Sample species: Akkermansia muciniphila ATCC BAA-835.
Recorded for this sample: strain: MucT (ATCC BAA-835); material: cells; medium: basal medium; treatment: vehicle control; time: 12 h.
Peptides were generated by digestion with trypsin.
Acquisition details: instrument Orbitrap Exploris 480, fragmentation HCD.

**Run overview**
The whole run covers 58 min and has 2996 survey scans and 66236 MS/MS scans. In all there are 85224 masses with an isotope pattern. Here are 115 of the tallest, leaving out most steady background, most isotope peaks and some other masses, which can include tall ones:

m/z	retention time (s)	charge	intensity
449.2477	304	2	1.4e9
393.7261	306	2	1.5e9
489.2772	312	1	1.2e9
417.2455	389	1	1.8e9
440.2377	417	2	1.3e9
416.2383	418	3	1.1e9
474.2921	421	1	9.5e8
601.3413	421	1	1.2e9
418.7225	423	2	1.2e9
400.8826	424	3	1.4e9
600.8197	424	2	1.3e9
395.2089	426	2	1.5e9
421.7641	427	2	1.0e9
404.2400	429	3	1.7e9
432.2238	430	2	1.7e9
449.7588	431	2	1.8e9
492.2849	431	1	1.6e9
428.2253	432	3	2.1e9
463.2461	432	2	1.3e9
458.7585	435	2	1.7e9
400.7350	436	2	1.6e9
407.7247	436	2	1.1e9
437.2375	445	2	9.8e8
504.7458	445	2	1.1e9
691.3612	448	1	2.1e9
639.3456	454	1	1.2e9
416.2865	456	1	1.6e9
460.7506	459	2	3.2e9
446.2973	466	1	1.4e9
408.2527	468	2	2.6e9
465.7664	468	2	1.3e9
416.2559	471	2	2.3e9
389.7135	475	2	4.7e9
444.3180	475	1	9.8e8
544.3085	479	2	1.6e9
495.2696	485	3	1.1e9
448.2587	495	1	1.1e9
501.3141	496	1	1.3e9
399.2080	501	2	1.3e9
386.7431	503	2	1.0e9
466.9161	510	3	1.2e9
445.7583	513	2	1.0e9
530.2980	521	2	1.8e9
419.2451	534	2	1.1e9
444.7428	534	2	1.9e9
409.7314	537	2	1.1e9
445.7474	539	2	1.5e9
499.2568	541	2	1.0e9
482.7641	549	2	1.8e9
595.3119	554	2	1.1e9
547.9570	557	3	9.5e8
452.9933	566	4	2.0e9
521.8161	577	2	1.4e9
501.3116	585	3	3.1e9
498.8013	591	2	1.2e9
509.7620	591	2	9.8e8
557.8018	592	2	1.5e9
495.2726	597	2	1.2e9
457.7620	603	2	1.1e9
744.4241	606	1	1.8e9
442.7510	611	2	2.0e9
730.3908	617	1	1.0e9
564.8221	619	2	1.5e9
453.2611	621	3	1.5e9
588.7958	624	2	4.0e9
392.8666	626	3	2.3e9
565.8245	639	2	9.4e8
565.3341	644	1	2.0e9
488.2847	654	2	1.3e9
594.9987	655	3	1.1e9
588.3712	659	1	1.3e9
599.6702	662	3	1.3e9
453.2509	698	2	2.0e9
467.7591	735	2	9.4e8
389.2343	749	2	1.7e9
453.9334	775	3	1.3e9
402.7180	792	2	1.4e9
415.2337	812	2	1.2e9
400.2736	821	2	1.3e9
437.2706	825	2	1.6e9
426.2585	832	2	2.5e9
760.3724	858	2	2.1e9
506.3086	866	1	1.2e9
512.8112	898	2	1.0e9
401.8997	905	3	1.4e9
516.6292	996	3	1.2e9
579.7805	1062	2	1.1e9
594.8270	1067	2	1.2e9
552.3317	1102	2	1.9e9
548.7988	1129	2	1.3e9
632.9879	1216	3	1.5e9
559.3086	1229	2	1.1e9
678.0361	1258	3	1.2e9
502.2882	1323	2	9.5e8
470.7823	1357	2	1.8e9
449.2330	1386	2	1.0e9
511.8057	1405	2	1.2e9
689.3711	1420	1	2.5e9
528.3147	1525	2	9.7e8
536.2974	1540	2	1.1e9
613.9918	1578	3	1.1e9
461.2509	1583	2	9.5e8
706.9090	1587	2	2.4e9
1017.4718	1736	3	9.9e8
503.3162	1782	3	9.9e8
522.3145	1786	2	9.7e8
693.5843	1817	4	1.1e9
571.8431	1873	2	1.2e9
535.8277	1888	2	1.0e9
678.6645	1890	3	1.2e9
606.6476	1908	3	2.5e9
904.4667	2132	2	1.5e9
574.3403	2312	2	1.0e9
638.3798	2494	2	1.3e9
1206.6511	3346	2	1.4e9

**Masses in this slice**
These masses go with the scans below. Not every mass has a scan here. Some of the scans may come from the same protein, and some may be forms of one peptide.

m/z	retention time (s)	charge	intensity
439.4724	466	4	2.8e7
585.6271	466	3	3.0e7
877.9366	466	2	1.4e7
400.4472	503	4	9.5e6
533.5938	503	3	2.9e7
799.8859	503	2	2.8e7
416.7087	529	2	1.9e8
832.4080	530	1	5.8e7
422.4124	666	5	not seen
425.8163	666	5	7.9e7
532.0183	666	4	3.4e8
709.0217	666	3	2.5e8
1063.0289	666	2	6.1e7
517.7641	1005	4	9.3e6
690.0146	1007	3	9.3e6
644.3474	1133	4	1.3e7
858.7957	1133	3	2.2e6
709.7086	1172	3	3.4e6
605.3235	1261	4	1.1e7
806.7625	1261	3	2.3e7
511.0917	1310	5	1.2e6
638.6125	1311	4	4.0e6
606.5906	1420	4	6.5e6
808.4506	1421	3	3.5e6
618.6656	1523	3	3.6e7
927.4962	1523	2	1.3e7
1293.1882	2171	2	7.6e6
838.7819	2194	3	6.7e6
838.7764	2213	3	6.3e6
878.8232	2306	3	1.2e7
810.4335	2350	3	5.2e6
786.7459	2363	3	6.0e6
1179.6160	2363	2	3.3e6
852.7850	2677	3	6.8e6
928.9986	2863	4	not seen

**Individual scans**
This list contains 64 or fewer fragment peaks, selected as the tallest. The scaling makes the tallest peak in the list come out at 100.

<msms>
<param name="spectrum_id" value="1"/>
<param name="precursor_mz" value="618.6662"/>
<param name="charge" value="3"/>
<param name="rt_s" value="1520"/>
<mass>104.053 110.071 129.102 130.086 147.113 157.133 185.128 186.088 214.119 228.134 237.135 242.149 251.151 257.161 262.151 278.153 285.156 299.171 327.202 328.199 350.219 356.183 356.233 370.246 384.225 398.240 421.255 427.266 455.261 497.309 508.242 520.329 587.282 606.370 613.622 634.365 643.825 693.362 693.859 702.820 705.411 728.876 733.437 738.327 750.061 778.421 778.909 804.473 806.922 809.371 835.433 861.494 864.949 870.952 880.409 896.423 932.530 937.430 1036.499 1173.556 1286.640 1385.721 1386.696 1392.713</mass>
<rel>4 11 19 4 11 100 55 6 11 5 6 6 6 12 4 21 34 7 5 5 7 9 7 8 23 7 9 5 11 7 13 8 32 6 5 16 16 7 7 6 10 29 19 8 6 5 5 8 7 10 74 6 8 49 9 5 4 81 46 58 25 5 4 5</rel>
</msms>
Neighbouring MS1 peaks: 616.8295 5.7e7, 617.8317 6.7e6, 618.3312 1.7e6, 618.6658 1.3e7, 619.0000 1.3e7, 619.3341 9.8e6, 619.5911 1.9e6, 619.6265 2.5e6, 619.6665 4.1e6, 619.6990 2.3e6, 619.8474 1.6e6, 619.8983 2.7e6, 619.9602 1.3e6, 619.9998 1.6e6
Leading candidate: LAGGVAVIHVGAATETEMK
Match confidence: 99%
From: Chaperonin GroEL (groEL, B2UKV8)
Ion assignments:
  104.053 immonium M
  110.071 immonium H
  129.102 y_1-H2O+
  130.086 y_1-NH3+
  147.113 y_1+
  157.133 a_2+
  185.128 b_2+
  186.088 internal AGG
  214.119 internal GGV
  228.134 internal GVA
  237.135 internal HV
  242.149 b_3+
  251.151 internal IH
  278.153 y_2+
  285.156 internal AGGV
  299.171 b_4+
  327.202 internal GVAV
  350.219 internal VIH
  370.246 a_5+
  398.240 b_5+
  421.255 internal AVIH
  508.242 y_4+
  587.282 y_11++
  643.825 y_12++
  693.362 y_13++
  693.859 y_13++ isotope
  728.876 y_14++
  738.327 y_6+
  806.922 y_16++
  809.371 y_7+
  835.433 y_17++
  870.952 y_18++
  880.409 y_8+
  937.430 y_9+
  1036.499 y_10+
  1173.556 y_11+
  1286.640 y_12+
  1385.721 y_13+

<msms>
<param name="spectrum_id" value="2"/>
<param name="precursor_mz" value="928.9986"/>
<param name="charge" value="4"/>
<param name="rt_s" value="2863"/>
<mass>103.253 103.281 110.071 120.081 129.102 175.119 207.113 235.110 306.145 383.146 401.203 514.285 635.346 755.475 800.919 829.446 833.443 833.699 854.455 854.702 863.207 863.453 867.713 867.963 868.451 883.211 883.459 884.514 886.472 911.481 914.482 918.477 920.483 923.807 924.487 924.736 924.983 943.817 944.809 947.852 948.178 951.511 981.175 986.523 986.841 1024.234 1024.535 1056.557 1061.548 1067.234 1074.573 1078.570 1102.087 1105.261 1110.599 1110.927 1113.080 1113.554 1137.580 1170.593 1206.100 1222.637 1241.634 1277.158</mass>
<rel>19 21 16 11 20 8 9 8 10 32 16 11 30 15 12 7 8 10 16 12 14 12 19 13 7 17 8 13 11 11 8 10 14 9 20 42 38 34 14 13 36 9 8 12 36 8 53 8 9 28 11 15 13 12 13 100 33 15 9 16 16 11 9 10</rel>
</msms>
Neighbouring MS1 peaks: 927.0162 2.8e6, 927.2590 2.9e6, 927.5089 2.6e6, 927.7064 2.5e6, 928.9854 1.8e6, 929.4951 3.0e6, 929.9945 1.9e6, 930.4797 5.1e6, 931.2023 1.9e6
Leading candidate: AIDTLKLEGDEATGAQIVYRAVEAPLRQLACNAGR
Match confidence: 90%
From: Chaperonin GroEL (groEL, B2UKV8)
Ion assignments:
  175.119 y_1+
  401.203 b_4+
  514.285 b_5+
  635.346 y_12++
  755.475 b_7+
  854.455 y_16-NH3++
  884.514 b_8+
  886.472 y_25+++
  924.487 parent-H2O++++
  924.736 parent-NH3++++
  924.983 parent-NH3++++ isotope
  943.817 y_27+++
  986.841 y_28+++
  1024.535 y_29+++
  1056.557 b_10+
  1067.234 y_30+++
  1137.580 b_32+++
  1222.637 b_23++

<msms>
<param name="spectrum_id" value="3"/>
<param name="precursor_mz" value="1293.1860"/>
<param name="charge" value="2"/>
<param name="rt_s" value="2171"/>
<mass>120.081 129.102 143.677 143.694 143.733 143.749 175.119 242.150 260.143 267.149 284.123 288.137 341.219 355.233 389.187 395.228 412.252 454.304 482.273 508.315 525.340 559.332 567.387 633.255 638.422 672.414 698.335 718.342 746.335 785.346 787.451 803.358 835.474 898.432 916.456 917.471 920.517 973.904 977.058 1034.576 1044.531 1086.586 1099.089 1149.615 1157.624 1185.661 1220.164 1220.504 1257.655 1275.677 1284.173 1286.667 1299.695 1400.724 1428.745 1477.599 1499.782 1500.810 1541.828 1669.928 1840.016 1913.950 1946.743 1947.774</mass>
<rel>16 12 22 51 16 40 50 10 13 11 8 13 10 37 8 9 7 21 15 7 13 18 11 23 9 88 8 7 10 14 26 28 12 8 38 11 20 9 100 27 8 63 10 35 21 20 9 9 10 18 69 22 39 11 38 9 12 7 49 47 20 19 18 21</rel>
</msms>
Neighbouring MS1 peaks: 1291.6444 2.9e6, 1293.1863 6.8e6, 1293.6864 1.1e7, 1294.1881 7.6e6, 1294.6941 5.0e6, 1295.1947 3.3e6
Leading candidate: C(+71.04)ITEDLGIKLENVGIEDLGQAKR
Match confidence: 75%
From: Chaperonin GroEL (groEL, B2UKV8), if the peptide is right
Ion assignments:
  175.119 y_1+
  260.143 a_2+
  288.137 b_2+
  389.187 b_3+
  559.332 y_5+
  633.255 b_5+
  672.414 y_6+
  718.342 a_6+
  746.335 b_6+
  785.346 b_7-H2O+
  787.451 y_7+
  803.358 b_7+
  835.474 y_15++
  898.432 b_8-H2O+
  916.456 b_8+
  920.517 y_17++
  977.058 y_18++
  1034.576 y_19++
  1044.531 b_9+
  1086.586 y_10+
  1099.089 y_20++
  1149.615 y_21++
  1157.624 b_10+
  1185.661 y_11+
  1284.173 parent-H2O++
  1286.667 b_11+
  1299.695 y_12+
  1400.724 b_12+
  1428.745 y_13+
  1499.782 b_13+
  1541.828 y_14+
  1669.928 y_15+
  1840.016 y_17+
  1913.950 b_17+

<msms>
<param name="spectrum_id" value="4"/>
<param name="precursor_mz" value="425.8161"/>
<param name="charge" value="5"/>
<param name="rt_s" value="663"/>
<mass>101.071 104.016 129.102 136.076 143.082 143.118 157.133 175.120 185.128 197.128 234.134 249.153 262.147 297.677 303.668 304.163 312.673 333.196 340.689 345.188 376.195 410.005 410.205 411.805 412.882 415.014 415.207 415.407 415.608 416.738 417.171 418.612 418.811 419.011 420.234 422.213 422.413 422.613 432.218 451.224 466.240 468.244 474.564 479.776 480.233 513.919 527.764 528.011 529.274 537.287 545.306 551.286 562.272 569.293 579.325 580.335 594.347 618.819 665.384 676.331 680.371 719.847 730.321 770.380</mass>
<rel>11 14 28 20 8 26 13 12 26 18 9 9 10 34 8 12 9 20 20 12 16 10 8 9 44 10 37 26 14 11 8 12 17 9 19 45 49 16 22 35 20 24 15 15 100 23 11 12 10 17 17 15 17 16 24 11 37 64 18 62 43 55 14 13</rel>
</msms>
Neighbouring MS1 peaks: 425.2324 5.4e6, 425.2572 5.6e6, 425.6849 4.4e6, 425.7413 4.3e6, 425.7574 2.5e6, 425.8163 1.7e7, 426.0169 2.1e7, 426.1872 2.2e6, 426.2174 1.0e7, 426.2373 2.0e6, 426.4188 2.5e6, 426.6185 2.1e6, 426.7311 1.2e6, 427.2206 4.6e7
Leading candidate: QIKDTTSDYDREKLQER
Match confidence: 99%
From: Chaperonin GroEL (groEL, B2UKV8)
Ion assignments:
  101.071 a_1+
  136.076 immonium Y
  175.120 y_1+
  234.134 b_4-H2O++
  304.163 y_2+
  412.882 y_9+++
  422.213 parent-H2O^5
  422.413 parent-NH3^5
  422.613 parent-NH3^5 isotope
  432.218 y_3+
  451.224 y_10+++
  468.244 b_4-NH3+
  479.776 y_7++
  480.233 y_11+++
  513.919 y_12+++
  529.274 internal DREK
  537.287 y_8++
  545.306 y_4+
  569.293 b_5-NH3+
  618.819 y_9++
  676.331 y_10++
  719.847 y_11++
  770.380 y_12++

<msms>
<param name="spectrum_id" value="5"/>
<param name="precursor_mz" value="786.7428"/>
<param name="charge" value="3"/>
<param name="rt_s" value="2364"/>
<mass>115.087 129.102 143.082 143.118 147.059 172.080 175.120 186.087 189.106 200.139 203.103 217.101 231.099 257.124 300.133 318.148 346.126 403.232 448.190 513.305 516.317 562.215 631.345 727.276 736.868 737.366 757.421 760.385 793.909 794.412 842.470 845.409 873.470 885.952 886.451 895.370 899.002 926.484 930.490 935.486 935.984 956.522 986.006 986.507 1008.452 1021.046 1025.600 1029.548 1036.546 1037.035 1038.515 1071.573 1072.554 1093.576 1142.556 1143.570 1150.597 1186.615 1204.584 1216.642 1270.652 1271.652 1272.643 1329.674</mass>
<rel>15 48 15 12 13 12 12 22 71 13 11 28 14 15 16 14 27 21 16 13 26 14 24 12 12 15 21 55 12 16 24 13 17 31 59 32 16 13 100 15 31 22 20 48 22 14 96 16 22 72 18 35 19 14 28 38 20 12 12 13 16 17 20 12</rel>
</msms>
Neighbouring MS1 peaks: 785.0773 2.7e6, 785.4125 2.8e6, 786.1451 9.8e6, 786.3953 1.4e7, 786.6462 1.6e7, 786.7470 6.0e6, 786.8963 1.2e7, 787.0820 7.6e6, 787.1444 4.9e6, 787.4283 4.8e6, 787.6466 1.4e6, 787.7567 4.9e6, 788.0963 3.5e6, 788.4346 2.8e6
Leading candidate: CITEDLGIKLENVGIEDLGQAK
Match confidence: 99%
From: Chaperonin GroEL (groEL, B2UKV8)
Ion assignments:
  129.102 y_1-H2O+
  189.106 a_2+
  200.139 y_2-H2O+
  217.101 b_2+
  257.124 internal GQA
  318.148 b_3+
  346.126 internal TED
  403.232 y_4+
  516.317 y_5+
  562.215 b_5+
  631.345 y_6+
  757.421 y_14++
  760.385 y_7+
  842.470 y_16++
  845.409 b_8+
  873.470 y_8+
  899.002 y_17++
  930.490 y_9+
  956.522 y_18++
  1021.046 y_19++
  1029.548 y_10+
  1071.573 y_20++
  1272.643 y_12+
  1329.674 b_12+

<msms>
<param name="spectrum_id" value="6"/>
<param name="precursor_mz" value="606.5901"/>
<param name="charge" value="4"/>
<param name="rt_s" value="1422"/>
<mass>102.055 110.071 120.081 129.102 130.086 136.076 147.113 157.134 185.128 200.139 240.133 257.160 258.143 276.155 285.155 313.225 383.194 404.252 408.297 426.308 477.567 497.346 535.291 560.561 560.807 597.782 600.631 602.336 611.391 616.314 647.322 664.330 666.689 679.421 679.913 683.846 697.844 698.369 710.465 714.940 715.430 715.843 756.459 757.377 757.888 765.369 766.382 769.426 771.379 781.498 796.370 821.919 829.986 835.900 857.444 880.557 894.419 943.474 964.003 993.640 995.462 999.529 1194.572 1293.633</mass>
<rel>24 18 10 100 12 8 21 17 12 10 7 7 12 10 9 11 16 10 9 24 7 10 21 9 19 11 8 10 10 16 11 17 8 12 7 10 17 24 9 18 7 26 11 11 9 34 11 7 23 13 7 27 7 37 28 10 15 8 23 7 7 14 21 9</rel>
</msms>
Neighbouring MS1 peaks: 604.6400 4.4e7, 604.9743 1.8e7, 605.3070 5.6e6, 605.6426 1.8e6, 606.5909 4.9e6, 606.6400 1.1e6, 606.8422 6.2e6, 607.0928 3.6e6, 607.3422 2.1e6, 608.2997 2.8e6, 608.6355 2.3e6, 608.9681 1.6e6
Leading candidate: LAKLAGGVAVIHVGAATETEMKEK
Match confidence: 99%
From: Chaperonin GroEL (groEL, B2UKV8)
Ion assignments:
  102.055 immonium E
  110.071 immonium H
  129.102 y_1-H2O+
  130.086 y_1-NH3+
  147.113 y_1+
  157.134 a_2+
  185.128 b_2+
  200.139 internal AK
  258.143 y_2-H2O+
  276.155 y_2+
  285.155 internal AGGV
  313.225 b_3+
  383.194 y_6++
  404.252 y_3+
  408.297 b_4-H2O+
  426.308 b_4+
  477.567 y_13+++
  497.346 b_5+
  535.291 y_4+
  560.561 y_22++++
  560.807 y_22++++ isotope
  597.782 y_11++
  602.336 parent-NH3++++
  611.391 b_7+
  647.322 y_12++
  664.330 y_5+
  666.689 y_20+++
  679.421 b_15++
  710.465 b_8+
  714.940 b_16++
  715.843 y_13++
  756.459 b_17-H2O++
  765.369 y_6+
  781.498 b_9+
  821.919 y_15++
  829.986 b_18++
  857.444 y_16++
  880.557 b_10+
  894.419 y_7+
  964.003 y_19++
  993.640 b_11+
  995.462 y_8+
  999.529 y_20++
  1194.572 y_11+
  1293.633 y_12+

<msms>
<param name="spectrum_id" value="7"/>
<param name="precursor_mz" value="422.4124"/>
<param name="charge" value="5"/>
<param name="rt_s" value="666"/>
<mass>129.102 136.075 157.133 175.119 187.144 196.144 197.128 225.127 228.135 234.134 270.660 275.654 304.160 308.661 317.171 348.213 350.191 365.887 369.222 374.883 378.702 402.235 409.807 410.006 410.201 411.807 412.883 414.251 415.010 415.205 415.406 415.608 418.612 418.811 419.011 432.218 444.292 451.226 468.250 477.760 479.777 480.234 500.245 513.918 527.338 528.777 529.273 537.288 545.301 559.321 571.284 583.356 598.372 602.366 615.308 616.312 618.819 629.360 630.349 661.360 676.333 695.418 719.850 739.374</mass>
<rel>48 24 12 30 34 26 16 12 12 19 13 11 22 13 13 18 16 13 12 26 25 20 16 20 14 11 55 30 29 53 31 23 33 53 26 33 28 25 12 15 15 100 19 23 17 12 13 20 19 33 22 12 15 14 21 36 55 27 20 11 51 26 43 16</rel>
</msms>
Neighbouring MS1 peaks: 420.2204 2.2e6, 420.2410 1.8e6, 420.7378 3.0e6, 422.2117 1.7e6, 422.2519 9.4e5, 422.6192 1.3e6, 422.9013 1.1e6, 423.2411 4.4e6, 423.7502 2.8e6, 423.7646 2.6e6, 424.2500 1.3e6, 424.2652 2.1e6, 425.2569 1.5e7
Relative to scan 4, the neutral mass is about 17.02 Da lighter. The peaks in common include that scan's y_8++, y_9++, y_9+++, y_10++, y_10+++, y_11++, y_11+++ and y_12+++.
Leading candidate: (-17.03)-QIKDTTSDYDREKLQER
Match confidence: 99%
From: Chaperonin GroEL (groEL, B2UKV8)
Ion assignments:
  136.075 immonium Y
  175.119 y_1+
  197.128 a_2+
  225.127 b_2+
  304.160 y_2+
  412.883 y_9+++
  418.811 parent-H2O^5
  419.011 parent-NH3^5
  432.218 y_3+
  451.226 y_10+++
  468.250 b_4+
  479.777 y_7++
  480.234 y_11+++
  513.918 y_12+++
  528.777 y_8-NH3++
  529.273 internal DREK
  537.288 y_8++
  545.301 y_4+
  618.819 y_9++
  676.333 y_10++
  719.850 y_11++
  739.374 b_7-H2O+

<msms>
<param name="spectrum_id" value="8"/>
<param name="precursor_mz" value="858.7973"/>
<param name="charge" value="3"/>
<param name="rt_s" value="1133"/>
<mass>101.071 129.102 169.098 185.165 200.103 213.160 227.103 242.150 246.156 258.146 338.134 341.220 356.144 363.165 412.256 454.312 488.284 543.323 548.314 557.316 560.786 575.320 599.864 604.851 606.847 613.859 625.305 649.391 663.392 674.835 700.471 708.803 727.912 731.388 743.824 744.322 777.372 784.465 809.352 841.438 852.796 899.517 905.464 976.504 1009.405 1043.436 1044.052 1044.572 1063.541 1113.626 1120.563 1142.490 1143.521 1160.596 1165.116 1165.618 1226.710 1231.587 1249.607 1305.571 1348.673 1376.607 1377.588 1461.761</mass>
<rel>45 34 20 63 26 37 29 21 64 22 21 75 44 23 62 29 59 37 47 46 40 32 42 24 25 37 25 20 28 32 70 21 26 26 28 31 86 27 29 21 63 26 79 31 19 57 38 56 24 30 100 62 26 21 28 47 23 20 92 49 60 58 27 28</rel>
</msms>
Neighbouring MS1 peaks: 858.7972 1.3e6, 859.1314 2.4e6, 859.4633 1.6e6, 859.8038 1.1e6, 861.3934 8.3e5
Leading candidate: RVVVSKDETVIVEGSAKSSDIEAR
Match confidence: 99%
From: Chaperonin GroEL (groEL, B2UKV8)
Ion assignments:
  185.165 internal VI-CO
  213.160 internal VI
  246.156 y_2+
  454.312 b_4+
  488.284 y_4+
  548.314 b_10-H2O++
  557.316 b_10++
  560.786 y_11++
  604.851 b_11-H2O++
  613.859 b_11++
  625.305 y_12++
  663.392 b_12++
  674.835 y_13++
  727.912 b_13++
  731.388 y_14++
  777.372 y_7+
  784.465 b_7+
  852.796 parent-H2O+++
  899.517 b_17++
  905.464 y_8+
  976.504 y_9+
  1044.052 b_20++
  1063.541 y_10+
  1113.626 b_10+
  1120.563 y_11+
  1165.116 b_22++
  1165.618 b_22++ isotope
  1226.710 b_11+
  1231.587 y_12-H2O+
  1249.607 y_12+
  1348.673 y_13+
  1461.761 y_14+

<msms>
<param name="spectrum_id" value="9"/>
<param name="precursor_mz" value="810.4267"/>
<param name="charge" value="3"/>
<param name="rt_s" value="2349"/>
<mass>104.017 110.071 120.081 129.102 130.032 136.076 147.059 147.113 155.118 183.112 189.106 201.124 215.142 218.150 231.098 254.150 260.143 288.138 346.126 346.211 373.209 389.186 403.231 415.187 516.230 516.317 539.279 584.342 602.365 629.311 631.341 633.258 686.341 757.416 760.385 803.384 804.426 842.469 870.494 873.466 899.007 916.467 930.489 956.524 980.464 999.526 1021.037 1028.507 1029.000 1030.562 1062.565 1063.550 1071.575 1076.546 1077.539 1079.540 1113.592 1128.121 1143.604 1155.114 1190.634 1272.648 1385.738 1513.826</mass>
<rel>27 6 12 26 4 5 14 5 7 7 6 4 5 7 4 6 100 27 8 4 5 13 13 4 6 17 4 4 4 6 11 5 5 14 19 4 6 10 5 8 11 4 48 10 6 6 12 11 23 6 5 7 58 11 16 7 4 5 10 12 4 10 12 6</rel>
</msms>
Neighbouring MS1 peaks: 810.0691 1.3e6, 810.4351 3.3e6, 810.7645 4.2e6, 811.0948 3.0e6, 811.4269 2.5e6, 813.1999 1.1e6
Against scan 5, this peptide measures about 71.05 Da heavier. The peaks in common include scan 5's y_9+, y_12+, y_14++, y_16++, y_17++, y_18++, y_19++ and y_20++. Moved by the same mass: scan 5's b_5+ to 633.258.
Leading candidate: C(+71.04)ITEDLGIKLENVGIEDLGQAK
Match confidence: 90%
From: Chaperonin GroEL (groEL, B2UKV8)
Ion assignments:
  129.102 y_1-H2O+
  147.059 a_1+
  147.113 y_1+
  201.124 y_2-NH3+
  215.142 internal IT
  218.150 y_2+
  231.098 internal TE
  260.143 a_2+
  288.138 b_2+
  346.126 internal TED
  346.211 y_3+
  389.186 b_3+
  403.231 y_4+
  415.187 internal EDLG
  516.317 y_5+
  631.341 y_6+
  633.258 b_5+
  757.416 y_14++
  760.385 y_7+
  804.426 parent-H2O+++
  842.469 y_16++
  873.466 y_8+
  899.007 y_17++
  930.489 y_9+
  956.524 y_18++
  1021.037 y_19++
  1062.565 y_20-H2O++
  1071.575 y_20++
  1128.121 y_21++
  1143.604 y_11+
  1272.648 y_12+
  1385.738 y_13+
  1513.826 y_14+

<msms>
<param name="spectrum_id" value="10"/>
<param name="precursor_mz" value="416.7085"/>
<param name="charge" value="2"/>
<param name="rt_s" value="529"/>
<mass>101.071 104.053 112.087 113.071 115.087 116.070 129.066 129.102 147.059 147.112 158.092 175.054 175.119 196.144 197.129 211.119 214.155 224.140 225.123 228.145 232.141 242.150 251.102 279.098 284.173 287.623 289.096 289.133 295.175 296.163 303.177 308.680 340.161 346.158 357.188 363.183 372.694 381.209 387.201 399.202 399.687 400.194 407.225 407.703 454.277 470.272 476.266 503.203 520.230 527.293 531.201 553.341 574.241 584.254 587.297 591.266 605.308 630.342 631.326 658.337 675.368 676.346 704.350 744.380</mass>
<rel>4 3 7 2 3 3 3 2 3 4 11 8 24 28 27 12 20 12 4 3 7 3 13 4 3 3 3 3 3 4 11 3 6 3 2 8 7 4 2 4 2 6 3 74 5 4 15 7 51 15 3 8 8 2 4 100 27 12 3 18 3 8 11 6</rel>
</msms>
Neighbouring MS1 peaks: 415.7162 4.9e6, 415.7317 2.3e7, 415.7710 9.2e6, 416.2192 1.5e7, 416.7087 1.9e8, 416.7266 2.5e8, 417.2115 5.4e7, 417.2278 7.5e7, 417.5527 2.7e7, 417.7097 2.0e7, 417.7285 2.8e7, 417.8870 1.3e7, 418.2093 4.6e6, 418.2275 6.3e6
Leading candidate: QLACNAGR
Match confidence: 99%
From: Chaperonin GroEL (groEL, B2UKV8)
Ion assignments:
  101.071 a_1+
  112.087 immonium R-NH3
  129.066 internal AG
  147.059 internal AC-CO
  158.092 y_1-NH3+
  175.054 internal AC
  175.119 y_1+
  214.155 a_2+
  224.140 b_2-H2O+
  225.123 b_2-NH3+
  232.141 y_2+
  242.150 b_2+
  287.623 y_6-NH3++
  289.096 internal ACN
  295.175 b_3-H2O+
  296.163 b_3-NH3+
  303.177 y_3+
  400.194 y_4-NH3+
  407.703 parent-H2O++
  503.203 y_5-NH3+
  520.230 y_5+
  574.241 y_6-NH3+
  584.254 b_6-NH3+
  591.266 y_6+
  704.350 y_7+
Likely co-fragmented peptide: ARELGMR [z=2] - b_2+ 228.145, b_3+ 357.188, y_3+ 363.183, b_4+ 470.272, y_4+ 476.266, b_5+ 527.293, y_5+ 605.308, b_6+ 658.337

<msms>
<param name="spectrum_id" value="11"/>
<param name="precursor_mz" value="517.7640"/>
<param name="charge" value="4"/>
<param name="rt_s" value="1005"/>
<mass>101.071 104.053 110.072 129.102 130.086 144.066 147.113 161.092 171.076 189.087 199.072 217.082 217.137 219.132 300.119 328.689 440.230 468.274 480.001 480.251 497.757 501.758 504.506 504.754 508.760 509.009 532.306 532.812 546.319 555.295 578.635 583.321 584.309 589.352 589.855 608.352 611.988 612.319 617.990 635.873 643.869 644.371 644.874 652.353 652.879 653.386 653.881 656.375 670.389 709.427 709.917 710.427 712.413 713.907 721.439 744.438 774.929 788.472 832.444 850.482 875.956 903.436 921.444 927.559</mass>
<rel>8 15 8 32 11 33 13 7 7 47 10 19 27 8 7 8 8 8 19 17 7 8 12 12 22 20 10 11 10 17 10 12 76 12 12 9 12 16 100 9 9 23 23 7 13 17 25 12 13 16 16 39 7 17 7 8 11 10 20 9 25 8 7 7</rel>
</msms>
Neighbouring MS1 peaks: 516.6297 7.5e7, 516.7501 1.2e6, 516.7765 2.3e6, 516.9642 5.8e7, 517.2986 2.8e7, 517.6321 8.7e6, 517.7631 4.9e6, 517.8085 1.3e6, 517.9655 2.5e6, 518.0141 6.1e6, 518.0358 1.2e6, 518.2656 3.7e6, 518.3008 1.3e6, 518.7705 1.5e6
Leading candidate: DTTSDYDREKLQERLAK
Match confidence: 90%
From: Chaperonin GroEL (groEL, B2UKV8)
Ion assignments:
  101.071 immonium Q
  129.102 y_1-H2O+
  130.086 y_1-NH3+
  147.113 y_1+
  189.087 a_2+
  199.072 b_2-H2O+
  217.082 b_2+
  300.119 b_3-H2O+
  555.295 y_13+++
  584.309 y_14+++
  617.990 y_15+++
  744.438 y_6+
  774.929 y_12++
  832.444 y_13++
  875.956 y_14++

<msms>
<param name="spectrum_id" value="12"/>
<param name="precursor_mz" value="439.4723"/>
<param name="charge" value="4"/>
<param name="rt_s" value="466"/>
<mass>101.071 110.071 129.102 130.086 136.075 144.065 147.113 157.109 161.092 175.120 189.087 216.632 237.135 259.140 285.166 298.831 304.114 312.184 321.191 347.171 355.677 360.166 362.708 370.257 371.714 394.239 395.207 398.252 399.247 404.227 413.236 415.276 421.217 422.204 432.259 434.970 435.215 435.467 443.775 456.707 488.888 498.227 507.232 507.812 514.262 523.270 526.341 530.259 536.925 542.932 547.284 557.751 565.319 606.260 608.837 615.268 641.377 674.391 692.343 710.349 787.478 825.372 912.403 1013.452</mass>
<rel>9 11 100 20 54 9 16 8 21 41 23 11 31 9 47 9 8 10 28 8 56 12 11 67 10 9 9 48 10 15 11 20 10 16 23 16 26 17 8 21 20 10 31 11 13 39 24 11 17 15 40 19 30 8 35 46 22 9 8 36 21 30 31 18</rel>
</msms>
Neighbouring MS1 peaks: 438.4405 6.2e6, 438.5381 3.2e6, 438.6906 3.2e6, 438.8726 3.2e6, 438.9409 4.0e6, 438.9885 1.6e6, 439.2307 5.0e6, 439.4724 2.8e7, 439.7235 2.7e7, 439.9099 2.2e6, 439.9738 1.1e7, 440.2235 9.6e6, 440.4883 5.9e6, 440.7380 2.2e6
Leading candidate: RQIKDTTSDYDREK
Match confidence: 99%
From: Chaperonin GroEL (groEL, B2UKV8)
Ion assignments:
  101.071 immonium Q
  129.102 y_1-H2O+
  130.086 y_1-NH3+
  136.075 immonium Y
  147.113 y_1+
  161.092 internal TS-CO
  189.087 internal TS
  216.632 y_3++
  285.166 b_2+
  304.114 internal TSD
  312.184 b_5-H2O++
  321.191 b_5++
  355.677 y_5++
  362.708 b_6-H2O++
  370.257 a_3+
  371.714 b_6++
  398.252 b_3+
  413.236 b_7-H2O++
  432.259 y_3+
  434.970 parent-H2O++++
  435.215 parent-NH3++++
  435.467 parent-NH3++++ isotope
  456.707 y_7++
  498.227 y_8-H2O++
  507.232 y_8++
  514.262 b_9-H2O++
  523.270 b_9++
  526.341 b_4+
  530.259 y_4-NH3+
  536.925 b_13+++
  547.284 y_4+
  557.751 y_9++
  606.260 y_10-H2O++
  615.268 y_10++
  641.377 b_5+
  692.343 y_5-H2O+
  710.349 y_5+
  825.372 y_6+
  912.403 y_7+
  1013.452 y_8+

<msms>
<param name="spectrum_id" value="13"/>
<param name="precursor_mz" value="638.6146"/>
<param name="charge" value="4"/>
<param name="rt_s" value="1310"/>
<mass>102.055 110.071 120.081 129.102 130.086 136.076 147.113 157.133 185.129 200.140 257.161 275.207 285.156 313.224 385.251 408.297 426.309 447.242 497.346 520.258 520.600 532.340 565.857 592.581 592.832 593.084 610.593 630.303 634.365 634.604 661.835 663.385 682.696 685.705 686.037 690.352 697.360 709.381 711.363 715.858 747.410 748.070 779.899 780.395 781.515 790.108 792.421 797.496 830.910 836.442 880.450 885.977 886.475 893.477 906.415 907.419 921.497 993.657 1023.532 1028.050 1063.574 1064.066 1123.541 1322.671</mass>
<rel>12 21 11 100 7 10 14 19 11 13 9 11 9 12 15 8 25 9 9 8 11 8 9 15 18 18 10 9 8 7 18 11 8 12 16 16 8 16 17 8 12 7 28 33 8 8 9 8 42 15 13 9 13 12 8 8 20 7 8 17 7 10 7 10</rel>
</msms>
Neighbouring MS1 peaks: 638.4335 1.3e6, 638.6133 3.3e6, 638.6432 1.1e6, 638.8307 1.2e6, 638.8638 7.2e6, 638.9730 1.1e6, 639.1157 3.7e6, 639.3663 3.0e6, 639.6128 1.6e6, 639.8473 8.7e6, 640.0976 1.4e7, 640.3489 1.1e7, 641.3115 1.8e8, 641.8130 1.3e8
Compared with scan 6, the neutral mass is about 128.10 Da heavier. Shared peaks include scan 6's b_2+, b_3+, b_4+, b_5+, b_11+ and y_1+. Shifted by that mass, divided by the ion's charge: that scan's y_3+ to 532.340 (y_4+ here), y_4+ to 663.385 (y_5+ here), y_5+ to 792.421 (y_6+ here), y_6+ to 893.477 (y_7+ here), y_6++ to 447.242 (y_7++ here).
Leading candidate: LAKLAGGVAVIHVGAATETEMKEKK
Match confidence: 99%
From: Chaperonin GroEL (groEL, B2UKV8)
Ion assignments:
  102.055 immonium E
  110.071 immonium H
  129.102 y_1-H2O+
  130.086 y_1-NH3+
  147.113 y_1+
  157.133 a_2+
  185.129 b_2+
  200.140 internal AK
  275.207 y_2+
  285.156 internal AGGV
  313.224 b_3+
  408.297 b_4-H2O+
  426.309 b_4+
  447.242 y_7++
  497.346 b_5+
  532.340 y_4+
  565.857 b_12++
  592.581 y_23++++
  592.832 y_23++++ isotope
  593.084 y_23++++ 2nd isotope
  661.835 y_12++
  663.385 y_5+
  685.705 y_20+++
  686.037 y_20+++ isotope
  709.381 y_21+++
  711.363 y_13++
  779.899 y_14++
  780.395 y_14++ isotope
  792.421 y_6+
  836.442 y_15++
  885.977 y_16++
  886.475 y_16++ isotope
  893.477 y_7+
  921.497 y_17++
  993.657 b_11+
  1028.050 y_20++
  1063.574 y_21++
  1064.066 y_21++ isotope
  1322.671 y_12+

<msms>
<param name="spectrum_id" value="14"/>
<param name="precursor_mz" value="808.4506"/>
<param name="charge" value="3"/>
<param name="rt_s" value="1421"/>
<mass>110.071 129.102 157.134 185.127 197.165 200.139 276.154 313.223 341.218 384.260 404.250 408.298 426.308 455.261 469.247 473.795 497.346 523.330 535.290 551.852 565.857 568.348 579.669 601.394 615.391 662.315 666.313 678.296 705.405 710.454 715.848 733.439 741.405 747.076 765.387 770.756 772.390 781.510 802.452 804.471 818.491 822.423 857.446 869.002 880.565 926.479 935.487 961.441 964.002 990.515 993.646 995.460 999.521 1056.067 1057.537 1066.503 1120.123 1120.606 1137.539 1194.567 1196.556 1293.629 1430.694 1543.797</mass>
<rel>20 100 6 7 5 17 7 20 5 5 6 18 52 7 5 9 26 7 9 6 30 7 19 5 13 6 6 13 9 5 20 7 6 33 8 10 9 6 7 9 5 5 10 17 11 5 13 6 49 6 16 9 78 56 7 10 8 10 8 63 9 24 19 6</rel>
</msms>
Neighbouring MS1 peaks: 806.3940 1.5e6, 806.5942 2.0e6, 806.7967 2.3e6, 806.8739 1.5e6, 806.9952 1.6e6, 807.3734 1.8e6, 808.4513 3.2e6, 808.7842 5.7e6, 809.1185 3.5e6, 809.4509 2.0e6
The same neutral mass as scan 6, at another charge and at about the same time. The peaks in common include scan 6's y_6+, y_8+, y_11+, y_12+, y_13++, y_16++, y_19++ and y_20++.
Leading candidate: LAKLAGGVAVIHVGAATETEMKEK
Match confidence: 99%
From: Chaperonin GroEL (groEL, B2UKV8)
Ion assignments:
  110.071 immonium H
  129.102 y_1-H2O+
  157.134 a_2+
  185.127 b_2+
  200.139 internal AK
  276.154 y_2+
  313.223 b_3+
  384.260 internal AKLA
  404.250 y_3+
  408.298 b_4-H2O+
  426.308 b_4+
  497.346 b_5+
  535.290 y_4+
  565.857 b_12++
  615.391 b_13++
  710.454 b_8+
  715.848 y_13++
  747.076 y_22+++
  765.387 y_6+
  770.756 y_23+++
  772.390 y_14++
  802.452 parent-H2O+++
  857.446 y_16++
  880.565 b_10+
  926.479 y_18-H2O++
  935.487 y_18++
  964.002 y_19++
  990.515 y_20-H2O++
  993.646 b_11+
  995.460 y_8+
  999.521 y_20++
  1056.067 y_21++
  1066.503 y_9+
  1120.123 y_22++
  1137.539 y_10+
  1194.567 y_11+
  1293.629 y_12+
  1430.694 y_13+
  1543.797 y_14+

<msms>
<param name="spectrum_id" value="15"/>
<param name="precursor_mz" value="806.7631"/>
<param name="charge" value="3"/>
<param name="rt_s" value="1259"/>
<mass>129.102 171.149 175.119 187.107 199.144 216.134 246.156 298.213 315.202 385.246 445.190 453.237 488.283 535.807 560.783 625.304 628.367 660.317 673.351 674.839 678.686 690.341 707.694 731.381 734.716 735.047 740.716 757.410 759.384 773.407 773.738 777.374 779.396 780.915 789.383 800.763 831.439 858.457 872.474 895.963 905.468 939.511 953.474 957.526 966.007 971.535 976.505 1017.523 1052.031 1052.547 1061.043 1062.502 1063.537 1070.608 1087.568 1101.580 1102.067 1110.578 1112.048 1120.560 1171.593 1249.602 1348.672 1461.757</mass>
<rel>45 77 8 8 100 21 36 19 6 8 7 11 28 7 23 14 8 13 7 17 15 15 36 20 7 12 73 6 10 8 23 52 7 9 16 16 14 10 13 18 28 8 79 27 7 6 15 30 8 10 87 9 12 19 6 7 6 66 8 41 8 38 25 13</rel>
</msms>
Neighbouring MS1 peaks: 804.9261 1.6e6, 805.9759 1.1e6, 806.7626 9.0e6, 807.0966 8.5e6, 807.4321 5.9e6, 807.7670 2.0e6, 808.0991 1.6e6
Against scan 8, the neutral mass is about 156.10 Da lighter. Shared peaks include scan 8's y_11+, y_11++, y_12+, y_12++, y_13+, y_13++, y_14+ and y_14++. Shifted by that mass, divided by the ion's charge: that scan's b_4+ to 298.213 (b_3+ here), b_7+ to 628.367 (b_6+ here), b_10+ to 957.526 (b_9+ here), b_11+ to 1070.608 (b_10+ here), b_11++ to 535.807 (b_10++ here).
Leading candidate: VVVSKDETVIVEGSAKSSDIEAR
Match confidence: 99%
From: Chaperonin GroEL (groEL, B2UKV8)
Ion assignments:
  171.149 a_2+
  175.119 y_1+
  187.107 internal VS
  199.144 b_2+
  216.134 internal SK
  246.156 y_2+
  298.213 b_3+
  315.202 internal VSK
  385.246 b_4+
  445.190 internal DETV
  453.237 y_8++
  488.283 y_4+
  535.807 b_10++
  560.783 y_11++
  625.304 y_12++
  628.367 b_6+
  674.839 y_13++
  690.341 y_6+
  707.694 y_20+++
  731.381 y_14++
  740.716 y_21+++
  757.410 b_7+
  773.738 y_22+++
  777.374 y_7+
  780.915 y_15++
  800.763 parent-H2O+++
  831.439 y_16++
  858.457 b_8+
  895.963 y_17++
  905.468 y_8+
  939.511 b_9-H2O+
  953.474 y_18++
  957.526 b_9+
  966.007 b_19++
  976.505 y_9+
  1017.523 y_19++
  1052.031 y_20-H2O++
  1061.043 y_20++
  1063.537 y_10+
  1070.608 b_10+
  1102.067 y_21-NH3++
  1110.578 y_21++
  1120.560 y_11+
  1249.602 y_12+
  1348.672 y_13+
  1461.757 y_14+

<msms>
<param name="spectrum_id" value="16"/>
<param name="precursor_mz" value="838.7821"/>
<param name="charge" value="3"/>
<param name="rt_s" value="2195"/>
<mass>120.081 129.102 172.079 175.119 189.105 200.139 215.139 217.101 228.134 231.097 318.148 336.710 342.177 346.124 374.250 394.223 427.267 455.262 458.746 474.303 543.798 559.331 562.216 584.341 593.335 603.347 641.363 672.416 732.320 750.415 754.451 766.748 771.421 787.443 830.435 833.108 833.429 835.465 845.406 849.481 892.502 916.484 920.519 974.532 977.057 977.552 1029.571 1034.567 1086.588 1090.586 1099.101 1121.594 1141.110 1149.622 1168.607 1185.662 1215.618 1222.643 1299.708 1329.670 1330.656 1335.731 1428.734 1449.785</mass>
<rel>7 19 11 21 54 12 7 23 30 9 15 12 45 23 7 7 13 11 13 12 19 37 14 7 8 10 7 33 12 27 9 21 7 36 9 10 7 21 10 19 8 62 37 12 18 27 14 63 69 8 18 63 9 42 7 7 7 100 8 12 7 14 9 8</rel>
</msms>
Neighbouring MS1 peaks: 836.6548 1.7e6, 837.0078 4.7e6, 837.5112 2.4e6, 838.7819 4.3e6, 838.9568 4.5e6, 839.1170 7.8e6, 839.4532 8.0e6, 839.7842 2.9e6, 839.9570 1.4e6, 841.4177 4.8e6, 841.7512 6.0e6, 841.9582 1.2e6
Compared with scan 5, this peptide measures about 156.12 Da heavier. Shared peaks include that scan's b_2+, b_3+, b_5+, b_8+ and b_12+. Shifted by that mass, divided by the ion's charge: scan 5's y_7+ to 916.484 (y_8+ here), y_8+ to 1029.571 (y_9+ here), y_10+ to 1185.662 (y_11+ here), y_14++ to 835.465 (y_15++ here), y_16++ to 920.519 (y_17++ here).
Leading candidate: CITEDLGIKLENVGIEDLGQAKR
Match confidence: 99%
From: Chaperonin GroEL (groEL, B2UKV8)
Ion assignments:
  175.119 y_1+
  189.105 a_2+
  200.139 internal AK
  215.139 internal IT
  217.101 b_2+
  231.097 internal TE
  318.148 b_3+
  336.710 y_6++
  346.124 internal TED
  374.250 y_3+
  394.223 y_7++
  458.746 y_8++
  543.798 b_10++
  559.331 y_5+
  562.216 b_5+
  593.335 y_11++
  672.416 y_6+
  732.320 b_7+
  766.748 y_21+++
  771.421 y_14++
  787.443 y_7+
  833.108 parent-NH3+++
  835.465 y_15++
  845.406 b_8+
  916.484 y_8+
  920.519 y_17++
  977.057 y_18++
  977.552 y_18++ isotope
  1029.571 y_9+
  1034.567 y_19++
  1086.588 b_10+
  1090.586 y_20-NH3++
  1099.101 y_20++
  1141.110 y_21-NH3++
  1149.622 y_21++
  1185.662 y_11+
  1215.618 b_11+
  1299.708 y_12+
  1329.670 b_12+
  1428.734 b_13+
Likely co-fragmented peptide: LNNLTSGQVFESVLR [z=2] - b_2+ 228.134, b_3+ 342.177, b_4+ 455.262, y_4+ 474.303, y_5+ 603.347, y_6+ 750.415, y_7+ 849.481, y_10+ 1121.594, y_11+ 1222.643, y_12+ 1335.731

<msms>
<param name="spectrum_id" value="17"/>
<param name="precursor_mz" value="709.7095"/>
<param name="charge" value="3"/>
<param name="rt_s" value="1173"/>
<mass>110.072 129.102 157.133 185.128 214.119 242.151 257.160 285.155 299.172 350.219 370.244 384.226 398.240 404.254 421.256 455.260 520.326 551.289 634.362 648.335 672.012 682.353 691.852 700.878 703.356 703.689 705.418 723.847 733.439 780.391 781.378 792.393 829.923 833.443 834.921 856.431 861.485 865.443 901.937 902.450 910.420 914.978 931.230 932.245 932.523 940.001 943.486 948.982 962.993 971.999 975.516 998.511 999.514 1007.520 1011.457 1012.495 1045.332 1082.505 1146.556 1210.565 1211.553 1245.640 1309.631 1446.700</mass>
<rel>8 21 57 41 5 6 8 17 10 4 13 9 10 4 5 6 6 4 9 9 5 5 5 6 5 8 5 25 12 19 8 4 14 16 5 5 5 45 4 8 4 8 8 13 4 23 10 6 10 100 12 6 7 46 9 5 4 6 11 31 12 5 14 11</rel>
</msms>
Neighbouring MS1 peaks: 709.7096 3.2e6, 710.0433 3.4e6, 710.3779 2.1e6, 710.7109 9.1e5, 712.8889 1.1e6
Against scan 1, the neutral mass is about 273.13 Da heavier. Shared peaks include scan 1's b_2+, b_3+, b_4+ and b_5+. Moved by the same mass: that scan's y_2+ to 551.289 (y_4+ here), y_4+ to 781.378 (y_6+ here), y_7+ to 1082.505 (y_9+ here), y_9+ to 1210.565 (y_11+ here), y_10+ to 1309.631 (y_12+ here).
Leading candidate: LAGGVAVIHVGAATETEM(+15.99)KEK
Match confidence: 99%
From: Chaperonin GroEL (groEL, B2UKV8)
Ion assignments:
  110.072 immonium H
  129.102 y_1-H2O+
  157.133 a_2+
  185.128 b_2+
  214.119 internal GGV
  242.151 b_3+
  285.155 internal AGGV
  299.172 b_4+
  350.219 internal VIH
  370.244 a_5+
  398.240 b_5+
  404.254 y_3+
  421.256 internal AVIH
  551.289 y_4+
  648.335 y_19+++
  672.012 y_20+++
  691.852 y_13-CH4SO++
  723.847 y_13++
  780.391 y_14++
  781.378 y_6+
  829.923 y_15++
  833.443 y_16-CH4SO++
  856.431 y_16-H2O++
  865.443 y_16++
  910.420 y_7+
  914.978 y_17++
  940.001 y_19-CH4SO++
  943.486 y_18++
  962.993 y_19-H2O++
  971.999 y_19++
  975.516 y_20-CH4SO++
  998.511 y_20-H2O++
  1007.520 y_20++
  1082.505 y_9+
  1210.565 y_11+
  1245.640 y_12-CH4SO+
  1309.631 y_12+
  1446.700 y_13+

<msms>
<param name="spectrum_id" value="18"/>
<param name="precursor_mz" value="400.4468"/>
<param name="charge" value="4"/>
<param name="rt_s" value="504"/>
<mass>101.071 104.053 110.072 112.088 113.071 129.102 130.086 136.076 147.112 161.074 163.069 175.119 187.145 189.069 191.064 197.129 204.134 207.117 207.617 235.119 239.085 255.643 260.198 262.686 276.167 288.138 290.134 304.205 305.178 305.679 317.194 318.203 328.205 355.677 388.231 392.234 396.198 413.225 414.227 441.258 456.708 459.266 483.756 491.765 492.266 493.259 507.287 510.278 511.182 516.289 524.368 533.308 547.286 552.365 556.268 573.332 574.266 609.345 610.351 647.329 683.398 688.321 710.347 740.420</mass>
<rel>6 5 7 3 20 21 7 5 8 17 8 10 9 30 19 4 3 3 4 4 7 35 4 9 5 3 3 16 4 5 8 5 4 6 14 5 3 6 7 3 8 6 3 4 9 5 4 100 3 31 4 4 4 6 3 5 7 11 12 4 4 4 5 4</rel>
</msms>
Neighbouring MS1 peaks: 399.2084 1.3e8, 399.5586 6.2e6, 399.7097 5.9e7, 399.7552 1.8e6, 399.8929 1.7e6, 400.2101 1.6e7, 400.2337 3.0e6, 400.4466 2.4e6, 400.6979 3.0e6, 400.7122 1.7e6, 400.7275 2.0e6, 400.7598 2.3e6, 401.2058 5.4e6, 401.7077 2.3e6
Relative to scan 12, this peptide measures about 156.10 Da lighter. The peaks in common include that scan's y_1+, y_4+, y_5+, y_5++ and y_7++.
Leading candidate: QIKDTTSDYDREK
Match confidence: 90%
From: Chaperonin GroEL (groEL, B2UKV8)
Ion assignments:
  101.071 a_1+
  112.088 immonium R-NH3
  129.102 y_1-H2O+
  130.086 y_1-NH3+
  136.076 immonium Y
  147.112 y_1+
  355.677 y_5++
  456.708 y_7++
  547.286 y_4+
  710.347 y_5+
Likely co-fragmented peptide: GMVPHTR [z=2] - y_1+ 175.119, b_2+ 189.069, y_2+ 276.167, b_3+ 288.138, y_3+ 413.225, y_4+ 510.278, y_5+ 609.345

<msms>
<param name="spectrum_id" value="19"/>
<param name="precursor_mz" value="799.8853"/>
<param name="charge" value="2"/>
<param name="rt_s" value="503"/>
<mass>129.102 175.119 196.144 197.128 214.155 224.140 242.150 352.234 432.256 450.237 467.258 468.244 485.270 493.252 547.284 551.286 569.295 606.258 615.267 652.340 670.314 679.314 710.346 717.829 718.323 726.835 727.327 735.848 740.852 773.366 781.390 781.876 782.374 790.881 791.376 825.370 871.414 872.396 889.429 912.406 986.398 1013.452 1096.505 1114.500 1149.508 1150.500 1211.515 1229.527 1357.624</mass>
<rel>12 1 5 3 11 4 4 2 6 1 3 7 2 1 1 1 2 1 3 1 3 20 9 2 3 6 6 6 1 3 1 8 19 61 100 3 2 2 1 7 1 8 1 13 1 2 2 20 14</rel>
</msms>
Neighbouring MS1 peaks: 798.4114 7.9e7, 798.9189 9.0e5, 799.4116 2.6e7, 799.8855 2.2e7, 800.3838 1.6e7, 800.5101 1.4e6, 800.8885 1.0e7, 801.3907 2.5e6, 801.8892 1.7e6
Relative to scan 12, the neutral mass is about 156.10 Da lighter. Shared peaks include that scan's y_3+, y_4+, y_5+, y_6+, y_7+, y_8+ and y_10++. Moved by the same mass: scan 12's b_3+ to 242.150 (b_2+ here), b_5+ to 485.270 (b_4+ here).
Leading candidate: QIKDTTSDYDREK
Match confidence: 99%
From: Chaperonin GroEL (groEL, B2UKV8)
Ion assignments:
  129.102 y_1-H2O+
  214.155 a_2+
  224.140 b_2-H2O+
  242.150 b_2+
  352.234 b_3-H2O+
  432.256 y_3+
  467.258 b_4-H2O+
  468.244 b_4-NH3+
  485.270 b_4+
  547.284 y_4+
  569.295 b_5-NH3+
  606.258 y_10-H2O++
  615.267 y_10++
  670.314 y_11-H2O++
  679.314 y_11++
  710.346 y_5+
  717.829 b_12-H2O++
  718.323 b_12-NH3++
  726.835 b_12++
  790.881 parent-H2O++
  791.376 parent-NH3++
  825.370 y_6+
  871.414 b_8-H2O+
  872.396 b_8-NH3+
  889.429 b_8+
  912.406 y_7+
  1013.452 y_8+
  1114.500 y_9+
  1149.508 b_10-H2O+
  1211.515 y_10-H2O+
  1229.527 y_10+
  1357.624 y_11+

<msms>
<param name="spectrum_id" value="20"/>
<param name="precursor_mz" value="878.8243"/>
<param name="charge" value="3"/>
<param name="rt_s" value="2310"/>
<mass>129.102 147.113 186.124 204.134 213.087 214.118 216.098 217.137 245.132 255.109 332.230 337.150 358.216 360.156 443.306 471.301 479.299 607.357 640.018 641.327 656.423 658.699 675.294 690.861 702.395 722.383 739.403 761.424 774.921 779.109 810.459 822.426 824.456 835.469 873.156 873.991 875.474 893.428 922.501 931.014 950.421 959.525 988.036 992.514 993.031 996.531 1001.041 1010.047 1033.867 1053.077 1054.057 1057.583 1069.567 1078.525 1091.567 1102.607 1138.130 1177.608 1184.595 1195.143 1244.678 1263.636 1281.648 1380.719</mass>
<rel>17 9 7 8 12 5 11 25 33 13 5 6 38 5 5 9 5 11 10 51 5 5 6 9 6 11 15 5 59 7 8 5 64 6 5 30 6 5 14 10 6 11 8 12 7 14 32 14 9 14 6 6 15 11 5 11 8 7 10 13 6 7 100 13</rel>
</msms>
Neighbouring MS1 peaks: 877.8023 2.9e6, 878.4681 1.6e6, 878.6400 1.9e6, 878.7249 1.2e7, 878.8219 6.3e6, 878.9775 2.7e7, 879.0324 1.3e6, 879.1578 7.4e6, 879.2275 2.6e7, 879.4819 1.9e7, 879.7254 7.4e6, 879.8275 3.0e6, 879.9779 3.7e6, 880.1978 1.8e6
Leading candidate: AVEAPLRQLAC(+71.04)NAGREGALIVANVK
Match confidence: 30%
From: Chaperonin GroEL (groEL, B2UKV8), if the peptide is right
Ion assignments:
  129.102 y_1-H2O+
  147.113 y_1+
  779.109 y_22+++
  873.156 parent-NH3+++
  996.531 b_19++
  1053.077 b_20++
  1102.607 b_21++
  1138.130 b_22++
  1195.143 b_23++
  1244.678 b_24++

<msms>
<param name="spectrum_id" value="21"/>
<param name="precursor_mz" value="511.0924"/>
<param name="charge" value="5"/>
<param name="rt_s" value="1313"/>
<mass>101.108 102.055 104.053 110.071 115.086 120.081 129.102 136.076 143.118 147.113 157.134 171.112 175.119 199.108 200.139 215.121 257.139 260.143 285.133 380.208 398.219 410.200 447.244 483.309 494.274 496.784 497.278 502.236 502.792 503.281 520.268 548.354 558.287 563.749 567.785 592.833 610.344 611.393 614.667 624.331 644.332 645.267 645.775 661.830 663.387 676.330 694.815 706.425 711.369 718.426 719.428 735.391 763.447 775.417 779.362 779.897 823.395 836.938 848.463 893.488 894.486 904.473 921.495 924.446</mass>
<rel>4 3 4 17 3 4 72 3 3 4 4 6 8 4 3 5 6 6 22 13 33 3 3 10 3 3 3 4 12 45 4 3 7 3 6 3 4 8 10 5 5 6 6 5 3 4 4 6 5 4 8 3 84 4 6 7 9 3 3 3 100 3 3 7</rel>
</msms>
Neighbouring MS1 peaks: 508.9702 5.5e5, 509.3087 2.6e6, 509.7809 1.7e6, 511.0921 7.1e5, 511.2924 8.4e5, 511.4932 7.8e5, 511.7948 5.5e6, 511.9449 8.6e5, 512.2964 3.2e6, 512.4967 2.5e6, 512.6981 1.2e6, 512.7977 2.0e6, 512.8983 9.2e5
The same neutral mass as scan 13, in a different charge state and at about the same time. The peaks in common include scan 13's y_1+, y_5+, y_7+, y_7++, y_12++, y_13++, y_14++ and y_17++.
Leading candidate: LAKLAGGVAVIHVGAATETEMKEKK
Match confidence: 90%
From: Chaperonin GroEL (groEL, B2UKV8)
Ion assignments:
  101.108 immonium K
  102.055 immonium E
  104.053 immonium M
  110.071 immonium H
  129.102 y_1-H2O+
  147.113 y_1+
  157.134 a_2+
  447.244 y_7++
  520.268 y_14+++
  611.393 b_7+
  614.667 y_17+++
  661.830 y_12++
  663.387 y_5+
  706.425 b_16-NH3++
  711.369 y_13++
  779.897 y_14++
  893.488 y_7+
  921.495 y_17++
Likely co-fragmented peptide: KMGGTFILR [z=2] - y_1+ 175.119, b_2+ 260.143, y_4+ 548.354, b_7+ 735.391, y_7+ 763.447, y_8+ 894.486

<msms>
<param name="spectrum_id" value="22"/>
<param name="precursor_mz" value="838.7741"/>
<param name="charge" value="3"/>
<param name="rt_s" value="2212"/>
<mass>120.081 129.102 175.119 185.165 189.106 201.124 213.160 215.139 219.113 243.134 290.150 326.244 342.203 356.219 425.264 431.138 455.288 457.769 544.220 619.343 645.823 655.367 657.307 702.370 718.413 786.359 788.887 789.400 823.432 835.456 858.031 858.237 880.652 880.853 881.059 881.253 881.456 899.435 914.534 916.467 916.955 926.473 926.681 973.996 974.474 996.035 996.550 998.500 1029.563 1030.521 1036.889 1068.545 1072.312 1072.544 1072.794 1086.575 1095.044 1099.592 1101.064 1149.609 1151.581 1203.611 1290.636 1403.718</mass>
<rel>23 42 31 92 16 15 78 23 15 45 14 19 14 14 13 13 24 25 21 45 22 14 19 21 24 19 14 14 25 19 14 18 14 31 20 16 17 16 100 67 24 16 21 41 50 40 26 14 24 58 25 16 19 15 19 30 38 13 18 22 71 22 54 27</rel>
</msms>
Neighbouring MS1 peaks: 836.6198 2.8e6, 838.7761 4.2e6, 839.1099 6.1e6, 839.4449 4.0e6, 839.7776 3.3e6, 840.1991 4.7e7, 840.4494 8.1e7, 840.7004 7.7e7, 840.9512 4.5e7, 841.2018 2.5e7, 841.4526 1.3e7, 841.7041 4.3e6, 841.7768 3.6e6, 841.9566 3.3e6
Same precursor as scan 16 and at about the same time. Shared peaks include scan 16's b_10+, y_1+, y_8+, y_9+, y_15++ and y_21++.
Leading candidate: CITEDLGIKLENVGIEDLGQAKR
Match confidence: 90%
From: Chaperonin GroEL (groEL, B2UKV8)
Ion assignments:
  175.119 y_1+
  189.106 a_2+
  290.150 a_3+
  835.456 y_15++
  899.435 y_8-NH3+
  916.467 y_8+
  998.500 b_19-NH3++
  1029.563 y_9+
  1086.575 b_10+
  1149.609 y_21++

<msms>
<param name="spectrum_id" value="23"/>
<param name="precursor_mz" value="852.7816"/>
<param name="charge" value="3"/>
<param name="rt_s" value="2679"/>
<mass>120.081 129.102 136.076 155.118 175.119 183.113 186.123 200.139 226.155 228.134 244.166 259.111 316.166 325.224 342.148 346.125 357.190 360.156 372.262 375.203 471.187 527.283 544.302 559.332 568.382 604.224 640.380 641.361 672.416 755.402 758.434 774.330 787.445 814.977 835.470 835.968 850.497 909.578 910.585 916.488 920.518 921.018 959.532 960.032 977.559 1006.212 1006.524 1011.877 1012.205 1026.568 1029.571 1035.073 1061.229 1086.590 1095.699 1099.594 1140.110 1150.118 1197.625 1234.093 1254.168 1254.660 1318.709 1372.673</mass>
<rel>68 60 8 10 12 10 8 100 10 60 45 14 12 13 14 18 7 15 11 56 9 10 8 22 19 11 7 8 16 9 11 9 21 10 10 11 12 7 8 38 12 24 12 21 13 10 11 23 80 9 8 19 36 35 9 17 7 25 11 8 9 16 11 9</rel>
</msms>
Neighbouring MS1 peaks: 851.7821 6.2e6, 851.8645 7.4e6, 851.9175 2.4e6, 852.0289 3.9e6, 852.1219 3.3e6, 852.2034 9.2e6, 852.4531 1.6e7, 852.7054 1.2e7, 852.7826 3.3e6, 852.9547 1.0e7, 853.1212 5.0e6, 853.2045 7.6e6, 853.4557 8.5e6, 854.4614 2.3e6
Against scan 16, this peptide measures about 42.00 Da heavier. The peaks in common include that scan's y_1+, y_5+, y_6+, y_7+, y_8+, y_9+, y_15++ and y_17++. Shifted by that mass: that scan's b_3+ to 360.156, b_5+ to 604.224, b_7+ to 774.330.
Leading candidate: (+42.01)-CITEDLGIKLENVGIEDLGQAKR
Match confidence: 99%
From: Chaperonin GroEL (groEL, B2UKV8)
Ion assignments:
  175.119 y_1+
  259.111 b_2+
  342.148 b_3-H2O+
  346.125 internal TED
  360.156 b_3+
  471.187 b_4-H2O+
  559.332 y_5+
  604.224 b_5+
  672.416 y_6+
  774.330 b_7+
  787.445 y_7+
  835.470 y_15++
  835.968 y_15++ isotope
  916.488 y_8+
  920.518 y_17++
  921.018 y_17++ isotope
  1029.571 y_9+
  1086.590 y_10+
Likely co-fragmented peptide: NLFPATEKLDGCTVSMALYDAAGKLVEPVKPK [z=4] - b_2+ 228.134, y_2+ 244.166, y_3+ 372.262, b_3+ 375.203, y_5+ 568.382, y_8+ 909.578

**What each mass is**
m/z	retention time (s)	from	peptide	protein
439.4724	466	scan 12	RQIKDTTSDYDREK	groEL
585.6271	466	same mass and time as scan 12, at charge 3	RQIKDTTSDYDREK	groEL
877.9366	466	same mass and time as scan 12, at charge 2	RQIKDTTSDYDREK	groEL
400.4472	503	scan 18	QIKDTTSDYDREK	groEL
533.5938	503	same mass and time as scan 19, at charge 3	QIKDTTSDYDREK	groEL
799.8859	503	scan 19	QIKDTTSDYDREK	groEL
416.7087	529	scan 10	QLACNAGR	groEL
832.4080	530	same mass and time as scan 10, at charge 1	QLACNAGR	groEL
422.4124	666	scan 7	(-17.03)-QIKDTTSDYDREKLQER	groEL
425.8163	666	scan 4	QIKDTTSDYDREKLQER	groEL
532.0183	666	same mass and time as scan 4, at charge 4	QIKDTTSDYDREKLQER	groEL
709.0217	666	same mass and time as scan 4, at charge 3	QIKDTTSDYDREKLQER	groEL
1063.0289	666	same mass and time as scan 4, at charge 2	QIKDTTSDYDREKLQER	groEL
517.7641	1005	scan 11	DTTSDYDREKLQERLAK	groEL
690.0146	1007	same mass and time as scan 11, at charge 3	DTTSDYDREKLQERLAK	groEL
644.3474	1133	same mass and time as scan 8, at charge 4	RVVVSKDETVIVEGSAKSSDIEAR	groEL
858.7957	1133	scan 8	RVVVSKDETVIVEGSAKSSDIEAR	groEL
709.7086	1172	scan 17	LAGGVAVIHVGAATETEM(+15.99)KEK	groEL
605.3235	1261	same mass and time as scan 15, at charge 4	VVVSKDETVIVEGSAKSSDIEAR	groEL
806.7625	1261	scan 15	VVVSKDETVIVEGSAKSSDIEAR	groEL
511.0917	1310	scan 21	LAKLAGGVAVIHVGAATETEMKEKK	groEL
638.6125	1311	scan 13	LAKLAGGVAVIHVGAATETEMKEKK	groEL
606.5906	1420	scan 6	LAKLAGGVAVIHVGAATETEMKEK	groEL
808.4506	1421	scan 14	LAKLAGGVAVIHVGAATETEMKEK	groEL
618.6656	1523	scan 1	LAGGVAVIHVGAATETEMK	groEL
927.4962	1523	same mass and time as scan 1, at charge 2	LAGGVAVIHVGAATETEMK	groEL
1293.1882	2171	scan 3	C(+71.04)ITEDLGIKLENVGIEDLGQAKR (uncertain)	groEL, if the peptide is right
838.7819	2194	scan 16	CITEDLGIKLENVGIEDLGQAKR	groEL
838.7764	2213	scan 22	CITEDLGIKLENVGIEDLGQAKR	groEL
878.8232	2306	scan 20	AVEAPLRQLAC(+71.04)NAGREGALIVANVK (only a guess)	groEL, if the peptide is right
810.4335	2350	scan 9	C(+71.04)ITEDLGIKLENVGIEDLGQAK	groEL
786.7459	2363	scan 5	CITEDLGIKLENVGIEDLGQAK	groEL
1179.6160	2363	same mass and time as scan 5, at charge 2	CITEDLGIKLENVGIEDLGQAK	groEL
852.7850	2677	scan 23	(+42.01)-CITEDLGIKLENVGIEDLGQAKR	groEL
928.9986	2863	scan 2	AIDTLKLEGDEATGAQIVYRAVEAPLRQLACNAGR	groEL

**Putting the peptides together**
- Scans 1, 2, 4, 5, 6, 7, 8, 9, 10, 11, 12, 13, 14, 15, 16, 17, 18, 19, 21, 22 and 23: 14 peptides of Chaperonin GroEL (groEL, B2UKV8). These scans cover residues 299-344, 350-392 and 424-458 of its 550 residues. Scans 3 and 20 may belong here too.